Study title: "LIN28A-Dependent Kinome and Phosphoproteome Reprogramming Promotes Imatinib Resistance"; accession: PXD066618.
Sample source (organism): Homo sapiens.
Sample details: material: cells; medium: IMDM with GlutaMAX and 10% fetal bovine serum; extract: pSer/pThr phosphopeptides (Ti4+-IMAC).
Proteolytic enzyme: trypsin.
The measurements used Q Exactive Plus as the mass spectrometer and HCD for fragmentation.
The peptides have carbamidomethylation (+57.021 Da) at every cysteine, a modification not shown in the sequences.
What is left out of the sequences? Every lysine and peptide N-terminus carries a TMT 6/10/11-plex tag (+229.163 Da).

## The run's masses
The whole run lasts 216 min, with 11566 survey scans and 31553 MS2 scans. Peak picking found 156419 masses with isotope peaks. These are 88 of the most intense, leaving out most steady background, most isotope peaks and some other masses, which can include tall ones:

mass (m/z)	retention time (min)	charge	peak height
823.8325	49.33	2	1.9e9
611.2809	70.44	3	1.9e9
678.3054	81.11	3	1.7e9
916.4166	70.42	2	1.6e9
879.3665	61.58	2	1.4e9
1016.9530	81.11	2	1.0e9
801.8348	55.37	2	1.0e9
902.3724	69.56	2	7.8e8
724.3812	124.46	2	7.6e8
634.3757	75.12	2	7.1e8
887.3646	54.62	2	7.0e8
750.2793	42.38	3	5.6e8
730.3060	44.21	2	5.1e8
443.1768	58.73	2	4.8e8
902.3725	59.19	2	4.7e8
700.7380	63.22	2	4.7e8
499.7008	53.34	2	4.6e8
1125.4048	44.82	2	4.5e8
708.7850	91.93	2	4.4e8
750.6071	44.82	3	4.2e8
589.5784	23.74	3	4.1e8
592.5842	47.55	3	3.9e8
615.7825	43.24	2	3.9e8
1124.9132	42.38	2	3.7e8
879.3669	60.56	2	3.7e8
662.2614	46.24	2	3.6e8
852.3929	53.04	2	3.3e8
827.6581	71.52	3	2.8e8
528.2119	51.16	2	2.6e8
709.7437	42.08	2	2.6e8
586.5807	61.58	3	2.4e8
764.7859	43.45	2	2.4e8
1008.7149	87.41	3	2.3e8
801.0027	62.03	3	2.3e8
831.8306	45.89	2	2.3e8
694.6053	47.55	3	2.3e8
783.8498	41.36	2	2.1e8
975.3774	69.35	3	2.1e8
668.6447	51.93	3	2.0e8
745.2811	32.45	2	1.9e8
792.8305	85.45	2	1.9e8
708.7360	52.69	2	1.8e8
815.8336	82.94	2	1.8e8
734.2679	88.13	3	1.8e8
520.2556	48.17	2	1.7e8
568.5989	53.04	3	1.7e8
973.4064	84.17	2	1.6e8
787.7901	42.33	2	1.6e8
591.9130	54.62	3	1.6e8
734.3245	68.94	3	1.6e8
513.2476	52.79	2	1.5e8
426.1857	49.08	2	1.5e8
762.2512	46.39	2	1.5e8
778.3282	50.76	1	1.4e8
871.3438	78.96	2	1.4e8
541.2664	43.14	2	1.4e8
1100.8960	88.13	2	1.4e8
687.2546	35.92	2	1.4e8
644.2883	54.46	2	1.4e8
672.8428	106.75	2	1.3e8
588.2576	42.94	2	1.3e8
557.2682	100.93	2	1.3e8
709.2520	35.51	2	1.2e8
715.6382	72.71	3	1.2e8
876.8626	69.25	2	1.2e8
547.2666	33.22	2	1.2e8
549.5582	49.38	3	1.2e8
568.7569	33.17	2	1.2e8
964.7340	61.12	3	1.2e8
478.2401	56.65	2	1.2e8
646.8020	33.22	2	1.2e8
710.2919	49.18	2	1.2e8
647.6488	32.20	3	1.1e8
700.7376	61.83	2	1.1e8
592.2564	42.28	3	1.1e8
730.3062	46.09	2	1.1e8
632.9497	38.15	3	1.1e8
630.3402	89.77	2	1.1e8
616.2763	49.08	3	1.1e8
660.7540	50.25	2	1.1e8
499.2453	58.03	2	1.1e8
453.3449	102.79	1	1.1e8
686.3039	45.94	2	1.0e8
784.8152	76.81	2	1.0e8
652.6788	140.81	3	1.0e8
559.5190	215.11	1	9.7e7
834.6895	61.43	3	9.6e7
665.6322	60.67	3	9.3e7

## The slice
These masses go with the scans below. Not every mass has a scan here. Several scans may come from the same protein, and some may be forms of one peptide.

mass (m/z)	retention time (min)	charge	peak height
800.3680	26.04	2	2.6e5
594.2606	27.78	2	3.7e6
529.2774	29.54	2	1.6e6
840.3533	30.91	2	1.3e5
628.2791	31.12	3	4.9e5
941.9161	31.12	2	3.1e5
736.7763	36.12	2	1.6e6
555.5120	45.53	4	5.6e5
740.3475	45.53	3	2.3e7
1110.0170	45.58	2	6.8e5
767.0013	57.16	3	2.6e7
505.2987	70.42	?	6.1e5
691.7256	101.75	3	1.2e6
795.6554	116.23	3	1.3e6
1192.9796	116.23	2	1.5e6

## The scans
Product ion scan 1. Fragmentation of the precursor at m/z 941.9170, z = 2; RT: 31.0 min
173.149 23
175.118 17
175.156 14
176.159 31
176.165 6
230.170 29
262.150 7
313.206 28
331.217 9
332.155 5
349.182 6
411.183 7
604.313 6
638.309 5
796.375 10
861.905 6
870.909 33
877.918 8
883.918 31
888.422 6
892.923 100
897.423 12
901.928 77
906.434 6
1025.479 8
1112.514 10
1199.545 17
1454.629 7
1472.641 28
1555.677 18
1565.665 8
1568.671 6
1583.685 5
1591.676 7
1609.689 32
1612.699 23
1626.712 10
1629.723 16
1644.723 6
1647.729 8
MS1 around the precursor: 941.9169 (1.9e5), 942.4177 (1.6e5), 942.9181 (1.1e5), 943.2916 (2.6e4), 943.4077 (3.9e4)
Marked peaks: 175.12 = y(1) +R, 262.15 = y(2) +S, 349.18 = y(3) +S, 638.31 = y(6) +STT, 796.38 = y(8) +GT, 897.42 = y(9) +T, 1025.48 = y(10) +Q, 1112.51 = y(11) +S, 1199.55 = y(12) +S, 1472.64 = y(15) +GSE, 411.18 = b(1) +T[Phospho], 332.16 = y(3)-NH3, 1454.63 = y(15)-H2O, 888.42 = b(7)-H3PO4, 892.92 = prec-H3PO4²⁺, 230.17 = whole tag
Match: T[Phospho]GSESSQTGTSTTSSR - 0.80 or TGSES[Phospho]SQTGTSTTSSR - 0.10 or TGS[Phospho]ESSQTGTSTTSSR - 0.05

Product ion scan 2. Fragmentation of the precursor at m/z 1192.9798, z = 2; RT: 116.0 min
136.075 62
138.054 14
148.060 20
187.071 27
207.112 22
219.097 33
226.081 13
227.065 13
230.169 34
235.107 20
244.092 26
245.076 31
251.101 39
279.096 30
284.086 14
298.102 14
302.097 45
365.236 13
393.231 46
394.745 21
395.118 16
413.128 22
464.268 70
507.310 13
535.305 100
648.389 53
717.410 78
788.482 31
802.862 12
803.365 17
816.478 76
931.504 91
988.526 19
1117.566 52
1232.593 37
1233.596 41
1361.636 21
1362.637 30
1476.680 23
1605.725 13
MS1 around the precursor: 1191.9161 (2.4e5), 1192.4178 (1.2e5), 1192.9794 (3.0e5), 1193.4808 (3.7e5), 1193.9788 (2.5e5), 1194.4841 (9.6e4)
Marked peaks: 148.06 = y(1) +E, 219.10 = y(2) +A, 393.23 = b(1) +Y, 464.27 = b(2) +A, 535.31 = b(3) +A, 648.39 = b(4) +L, 717.41 = b(5)-H3PO4, 816.48 = b(6)-H3PO4, 931.50 = b(7)-H3PO4, 988.53 = b(8)-H3PO4, 1117.57 = b(9)-H3PO4, 1232.59 = b(10)-H3PO4, 1361.64 = b(11)-H3PO4, 365.24 = a(1), 507.31 = a(3), 187.07 = GE internal, 207.11 = YA-CO internal, 226.08 = EN-H2O internal, 227.07 = ED-H2O internal, 235.11 = YA internal, 244.09 = EN internal, 245.08 = ED internal, 251.10 = DY-CO internal, 279.10 = DY internal, 284.09 = DGE-H2O internal, 302.10 = DGE internal, 136.08 = immonium Y, 230.17 = whole tag, 1233.60 = b(10)-H3PO4 isotope, 1362.64 = b(11)-H3PO4 isotope
Match: YAALS[Phospho]VDGEDENEGEDYAE - 0.99

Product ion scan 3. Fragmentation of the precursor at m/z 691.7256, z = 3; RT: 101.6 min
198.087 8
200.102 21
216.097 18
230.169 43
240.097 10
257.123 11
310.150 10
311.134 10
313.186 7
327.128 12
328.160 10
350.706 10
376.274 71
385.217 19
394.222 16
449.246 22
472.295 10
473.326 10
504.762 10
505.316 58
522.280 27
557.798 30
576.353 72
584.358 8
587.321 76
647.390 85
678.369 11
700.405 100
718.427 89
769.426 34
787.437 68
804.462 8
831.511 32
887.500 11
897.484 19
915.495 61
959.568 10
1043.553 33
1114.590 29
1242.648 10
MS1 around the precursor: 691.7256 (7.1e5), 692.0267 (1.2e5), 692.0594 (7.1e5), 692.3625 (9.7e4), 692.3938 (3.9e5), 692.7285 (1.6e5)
Marked peaks: 376.27 = y(1) +K, 505.32 = y(2) +E, 576.35 = y(3) +A, 647.39 = y(4) +A, 718.43 = y(5) +A, 831.51 = y(6) +L, 959.57 = y(7) +Q, 472.30 = b(2) +IE, 587.32 = b(3) +D, 700.41 = b(4) +L, 787.44 = b(5) +S, 915.50 = b(6) +Q, 1043.55 = b(7) +Q, 1114.59 = b(8) +A, 1242.65 = b(9) +Q, 678.37 = y(11)-H2O²⁺, 769.43 = b(5)-H2O, 897.48 = b(6)-H2O, 887.50 = a(6), 198.09 = SQ-H2O internal, 200.10 = QA internal, 216.10 = SQ internal, 257.12 = QQ internal, 313.19 = AQL internal, 328.16 = QQA internal, 230.17 = whole tag
Match: IEDLSQQAQLAAAEK - 0.99

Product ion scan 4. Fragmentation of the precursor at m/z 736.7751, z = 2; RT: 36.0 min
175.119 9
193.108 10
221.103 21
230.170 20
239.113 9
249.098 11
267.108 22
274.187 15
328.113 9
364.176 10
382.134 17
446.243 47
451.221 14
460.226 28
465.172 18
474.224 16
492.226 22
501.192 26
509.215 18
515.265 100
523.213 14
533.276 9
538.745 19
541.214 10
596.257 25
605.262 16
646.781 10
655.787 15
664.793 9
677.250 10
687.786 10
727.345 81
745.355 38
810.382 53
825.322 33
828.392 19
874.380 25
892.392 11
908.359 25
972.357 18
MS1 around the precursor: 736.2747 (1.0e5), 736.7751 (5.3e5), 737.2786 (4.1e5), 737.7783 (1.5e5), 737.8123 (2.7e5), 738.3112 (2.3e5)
Marked peaks: 501.19 = y(4), 382.13 = y(6)²⁺ +DM[Oxidation], 446.24 = b(2) +TD, 825.32 = b(5) +S[Phospho]PD, 972.36 = b(6) +M[Oxidation], 677.25 = b(9)²⁺ +HED, 465.17 = y(8)-H3PO4²⁺, 515.27 = b(3)-H3PO4, 727.35 = b(5)-H3PO4, 874.38 = b(6)-H3PO4, 908.36 = b(6)-CH4SO, 687.79 = prec-H3PO4²⁺, 239.11 = HE-CO internal, 249.10 = HE-H2O internal, 267.11 = HE internal, 230.17 = whole tag
Match: TDS[Phospho]PDM[Oxidation]HEDT - 0.99

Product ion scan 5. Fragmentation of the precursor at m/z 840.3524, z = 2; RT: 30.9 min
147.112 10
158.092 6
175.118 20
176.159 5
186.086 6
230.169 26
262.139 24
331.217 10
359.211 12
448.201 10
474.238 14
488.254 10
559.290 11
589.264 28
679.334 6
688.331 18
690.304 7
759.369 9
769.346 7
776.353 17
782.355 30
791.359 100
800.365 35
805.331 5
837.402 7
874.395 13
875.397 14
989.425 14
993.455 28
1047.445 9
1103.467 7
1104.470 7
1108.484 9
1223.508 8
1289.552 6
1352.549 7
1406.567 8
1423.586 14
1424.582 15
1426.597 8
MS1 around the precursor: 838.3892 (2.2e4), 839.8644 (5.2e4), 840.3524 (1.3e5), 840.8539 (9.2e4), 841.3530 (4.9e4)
Marked peaks: 175.12 = y(1) +R, 679.33 = y(6), 837.40 = y(8) +AS, 359.21 = b(1) +E, 474.24 = b(2) +D, 589.26 = b(3) +D, 158.09 = y(1)-NH3, 993.46 = y(10)-H3PO4, 1108.48 = y(11)-H3PO4, 1223.51 = y(12)-H3PO4, 331.22 = a(1), 791.36 = prec-H3PO4²⁺, 230.17 = whole tag
Match: EDDSS[Phospho]ASTSQSTR - 0.55 or EDDS[Phospho]SASTSQSTR - 0.40

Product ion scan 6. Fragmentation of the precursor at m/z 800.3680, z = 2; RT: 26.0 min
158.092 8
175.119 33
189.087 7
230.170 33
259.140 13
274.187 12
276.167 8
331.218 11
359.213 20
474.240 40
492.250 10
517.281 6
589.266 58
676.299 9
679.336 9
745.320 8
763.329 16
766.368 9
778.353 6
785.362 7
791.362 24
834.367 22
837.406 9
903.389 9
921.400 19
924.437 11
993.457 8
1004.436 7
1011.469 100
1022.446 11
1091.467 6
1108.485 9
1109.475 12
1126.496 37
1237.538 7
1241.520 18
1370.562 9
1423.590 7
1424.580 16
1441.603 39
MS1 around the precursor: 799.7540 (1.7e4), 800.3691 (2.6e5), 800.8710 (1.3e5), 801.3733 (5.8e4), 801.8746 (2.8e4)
Marked peaks: 175.12 = y(1) +R, 276.17 = y(2) +T, 679.34 = y(6), 766.37 = y(7) +S, 837.41 = y(8) +A, 924.44 = y(9) +S, 1011.47 = y(10) +S, 1126.50 = y(11) +D, 1241.52 = y(12) +D, 359.21 = b(1) +E, 474.24 = b(2) +D, 589.27 = b(3) +D, 676.30 = b(4) +S, 763.33 = b(5) +S, 834.37 = b(6) +A, 921.40 = b(7) +S, 1022.45 = b(8) +T, 1109.48 = b(9) +S, 1237.54 = b(10) +Q, 158.09 = y(1)-NH3, 259.14 = y(2)-NH3, 993.46 = y(10)-H2O, 1108.49 = y(11)-H2O, 745.32 = b(5)-H2O, 903.39 = b(7)-H2O, 1004.44 = b(8)-H2O, 1091.47 = b(9)-H2O, 331.22 = a(1), 791.36 = prec-H2O²⁺, 189.09 = ST internal, 230.17 = whole tag
Match: EDDSSASTSQSTR - 0.99

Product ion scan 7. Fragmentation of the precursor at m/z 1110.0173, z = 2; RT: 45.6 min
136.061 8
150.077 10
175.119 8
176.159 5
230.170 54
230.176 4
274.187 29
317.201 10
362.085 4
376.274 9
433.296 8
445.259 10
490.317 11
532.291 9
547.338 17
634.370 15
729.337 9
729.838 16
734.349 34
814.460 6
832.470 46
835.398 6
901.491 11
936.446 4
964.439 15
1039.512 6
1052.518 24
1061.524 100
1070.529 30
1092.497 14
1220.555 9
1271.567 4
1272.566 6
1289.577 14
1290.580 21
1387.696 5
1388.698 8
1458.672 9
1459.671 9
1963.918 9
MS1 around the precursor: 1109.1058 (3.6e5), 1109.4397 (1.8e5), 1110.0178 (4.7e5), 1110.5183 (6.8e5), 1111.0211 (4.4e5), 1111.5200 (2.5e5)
Marked peaks: 376.27 = y(1) +K, 433.30 = y(2) +G, 490.32 = y(3) +G, 547.34 = y(4) +G, 634.37 = y(5) +S, 832.47 = y(7) +PT, 317.20 = b(1) +S, 445.26 = b(2) +Q, 532.29 = b(3) +S, 734.35 = b(5) +SD, 835.40 = b(6) +T, 964.44 = b(7) +E, 1092.50 = b(8) +Q, 1220.56 = b(9) +Q, 814.46 = y(7)-H2O, 901.49 = y(8)-H3PO4, 1387.70 = y(12)-H3PO4, 1289.58 = b(10)-H3PO4, 936.45 = a(7), 230.17 = whole tag, 1290.58 = b(10)-H3PO4 isotope, 1388.70 = y(12)-H3PO4 isotope
Match: SQSSDTEQQS[Phospho]PTSGGGK - 0.99

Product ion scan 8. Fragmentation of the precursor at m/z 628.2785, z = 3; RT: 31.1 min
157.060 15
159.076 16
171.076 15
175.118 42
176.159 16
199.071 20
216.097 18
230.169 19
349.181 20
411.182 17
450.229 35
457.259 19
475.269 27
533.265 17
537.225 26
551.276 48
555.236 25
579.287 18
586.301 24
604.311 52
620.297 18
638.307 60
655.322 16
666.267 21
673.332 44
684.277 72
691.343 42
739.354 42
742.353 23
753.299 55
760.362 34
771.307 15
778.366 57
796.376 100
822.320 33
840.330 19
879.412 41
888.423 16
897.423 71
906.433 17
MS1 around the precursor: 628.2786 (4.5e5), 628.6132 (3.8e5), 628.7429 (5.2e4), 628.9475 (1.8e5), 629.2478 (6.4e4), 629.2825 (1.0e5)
Marked peaks: 175.12 = y(1) +R, 349.18 = y(3) +SS, 450.23 = y(4) +T, 551.28 = y(5) +T, 638.31 = y(6) +S, 739.35 = y(7) +T, 796.38 = y(8) +G, 897.42 = y(9) +T, 411.18 = b(1) +T[Phospho], 555.24 = b(3) +GS, 684.28 = b(4) +E, 771.31 = b(5) +S, 533.27 = y(5)-H2O, 620.30 = y(6)-H2O, 778.37 = y(8)-H2O, 879.41 = y(9)-H2O, 457.26 = b(3)-H3PO4, 537.23 = b(3)-H2O, 586.30 = b(4)-H3PO4, 666.27 = b(4)-H2O, 673.33 = b(5)-H3PO4, 753.30 = b(5)-H2O, 760.36 = b(6)-H3PO4, 840.33 = b(6)-H2O, 888.42 = b(7)-H3PO4, 159.08 = TG internal, 216.10 = SQ internal, 230.17 = whole tag
Match: T[Phospho]GSESSQTGTSTTSSR - 0.95

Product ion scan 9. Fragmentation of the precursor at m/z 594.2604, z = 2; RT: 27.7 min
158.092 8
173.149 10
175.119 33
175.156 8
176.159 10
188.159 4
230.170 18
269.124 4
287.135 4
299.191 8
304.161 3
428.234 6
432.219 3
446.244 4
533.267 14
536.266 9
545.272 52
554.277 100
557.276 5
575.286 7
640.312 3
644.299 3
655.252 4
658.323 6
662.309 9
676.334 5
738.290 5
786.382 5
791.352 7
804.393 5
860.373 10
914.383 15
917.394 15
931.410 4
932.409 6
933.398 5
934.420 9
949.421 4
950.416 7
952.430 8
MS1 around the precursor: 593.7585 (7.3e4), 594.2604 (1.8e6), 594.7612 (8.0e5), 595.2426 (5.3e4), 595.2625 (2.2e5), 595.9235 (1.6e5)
Marked peaks: 175.12 = y(1) +R, 304.16 = y(2) +E, 432.22 = y(3) +Q, 533.27 = y(4) +T, 662.31 = y(5) +E, 791.35 = y(6) +E, 655.25 = b(3) +S[Phospho]EE, 158.09 = y(1)-NH3, 287.14 = y(2)-NH3, 644.30 = y(5)-H2O, 428.23 = b(2)-H3PO4, 557.28 = b(3)-H3PO4, 658.32 = b(4)-H3PO4, 738.29 = b(4)-H2O, 786.38 = b(5)-H3PO4, 545.27 = prec-H3PO4²⁺, 230.17 = whole tag
Match: S[Phospho]EETQER - 0.99

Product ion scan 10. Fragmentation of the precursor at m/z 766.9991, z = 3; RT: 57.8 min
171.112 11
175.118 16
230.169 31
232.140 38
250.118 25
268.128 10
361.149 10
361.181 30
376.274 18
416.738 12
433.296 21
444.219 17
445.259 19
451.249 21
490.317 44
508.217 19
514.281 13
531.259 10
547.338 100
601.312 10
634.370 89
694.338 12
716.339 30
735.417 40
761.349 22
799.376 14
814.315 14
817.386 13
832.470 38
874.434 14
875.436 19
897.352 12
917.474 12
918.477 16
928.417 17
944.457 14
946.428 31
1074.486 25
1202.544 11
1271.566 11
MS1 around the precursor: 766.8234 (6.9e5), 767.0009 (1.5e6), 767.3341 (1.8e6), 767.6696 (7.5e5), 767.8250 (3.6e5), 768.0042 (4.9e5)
Compared with scan 7, the neutral mass is about 79.96 Da heavier. Recurring here: that scan's b(2), y(1), y(2), y(3), y(4), y(5) and y(7). Shifted by that mass: scan 7's b(5) to 814.32.
Marked peaks: 376.27 = y(1) +K, 433.30 = y(2) +G, 490.32 = y(3) +G, 547.34 = y(4) +G, 634.37 = y(5) +S, 735.42 = y(6) +T, 832.47 = y(7) +P, 416.74 = y(7)²⁺, 445.26 = b(2) +SQ, 814.32 = b(5) +S[Phospho]SD, 451.25 = y(8)-H3PO4²⁺, 514.28 = b(3)-H3PO4, 601.31 = b(4)-H3PO4, 716.34 = b(5)-H3PO4, 817.39 = b(6)-H3PO4, 897.35 = b(6)-H2O, 946.43 = b(7)-H3PO4, 1074.49 = b(8)-H3PO4, 1202.54 = b(9)-H3PO4, 230.17 = whole tag
Match: SQS[Phospho]SDTEQQS[Phospho]PTSGGGK - 0.75 or SQSS[Phospho]DTEQQS[Phospho]PTSGGGK - 0.20

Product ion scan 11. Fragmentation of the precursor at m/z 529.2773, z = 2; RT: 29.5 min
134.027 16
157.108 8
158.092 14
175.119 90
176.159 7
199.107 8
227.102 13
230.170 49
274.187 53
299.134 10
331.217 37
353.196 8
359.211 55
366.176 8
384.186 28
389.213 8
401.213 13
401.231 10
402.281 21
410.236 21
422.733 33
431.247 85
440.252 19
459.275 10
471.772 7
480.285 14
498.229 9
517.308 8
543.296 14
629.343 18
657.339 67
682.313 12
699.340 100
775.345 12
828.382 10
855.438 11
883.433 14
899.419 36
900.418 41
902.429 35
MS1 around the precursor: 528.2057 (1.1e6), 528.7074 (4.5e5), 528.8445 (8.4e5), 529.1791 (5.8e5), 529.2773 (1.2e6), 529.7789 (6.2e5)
Marked peaks: 175.12 = y(1) +R, 401.21 = y(3) +PE, 699.34 = y(6) +PSN, 359.21 = b(1) +E, 543.30 = b(3) +PS, 657.34 = b(4) +N, 883.43 = b(6) +PE, 157.11 = y(1)-H2O, 158.09 = y(1)-NH3, 384.19 = y(3)-NH3, 498.23 = y(4)-NH3, 682.31 = y(6)-NH3, 331.22 = a(1), 629.34 = a(4), 855.44 = a(6), 199.11 = PE-CO internal, 227.10 = PE internal, 299.13 = PSN internal, 230.17 = whole tag
Match: EPSNPER - 0.90

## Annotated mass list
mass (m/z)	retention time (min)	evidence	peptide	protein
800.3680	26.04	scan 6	EDDSSASTSQSTR	EIF4B
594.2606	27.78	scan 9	S[Phospho]EETQER	EIF4B
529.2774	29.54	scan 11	EPSNPER	EIF4B
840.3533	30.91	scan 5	EDDSS[Phospho]ASTSQSTR (site uncertain)	EIF4B
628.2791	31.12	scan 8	T[Phospho]GSESSQTGTSTTSSR	EIF4B
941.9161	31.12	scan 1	T[Phospho]GSESSQTGTSTTSSR (site uncertain)	EIF4B
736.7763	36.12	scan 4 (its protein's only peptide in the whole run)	TDS[Phospho]PDM[Oxidation]HEDT	DDA1 (rests on one peptide)
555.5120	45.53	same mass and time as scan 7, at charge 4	SQSSDTEQQS[Phospho]PTSGGGK	EIF4B
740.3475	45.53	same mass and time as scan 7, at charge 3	SQSSDTEQQS[Phospho]PTSGGGK	EIF4B
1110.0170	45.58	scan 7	SQSSDTEQQS[Phospho]PTSGGGK	EIF4B
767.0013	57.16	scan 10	SQS[Phospho]SDTEQQS[Phospho]PTSGGGK (site uncertain)	EIF4B
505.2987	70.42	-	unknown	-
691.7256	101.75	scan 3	IEDLSQQAQLAAAEK	NACA
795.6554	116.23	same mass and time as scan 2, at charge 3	YAALS[Phospho]VDGEDENEGEDYAE	EIF4B
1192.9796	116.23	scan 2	YAALS[Phospho]VDGEDENEGEDYAE	EIF4B

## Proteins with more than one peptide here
- Scans 1, 2, 5, 6, 7, 8, 9, 10 and 11: 6 peptides of Eukaryotic translation initiation factor 4B (EIF4B, P23588). These scans cover residues 129-135, 344-356, 409-415, 420-435, 495-511 and 593-611 of its 611 residues.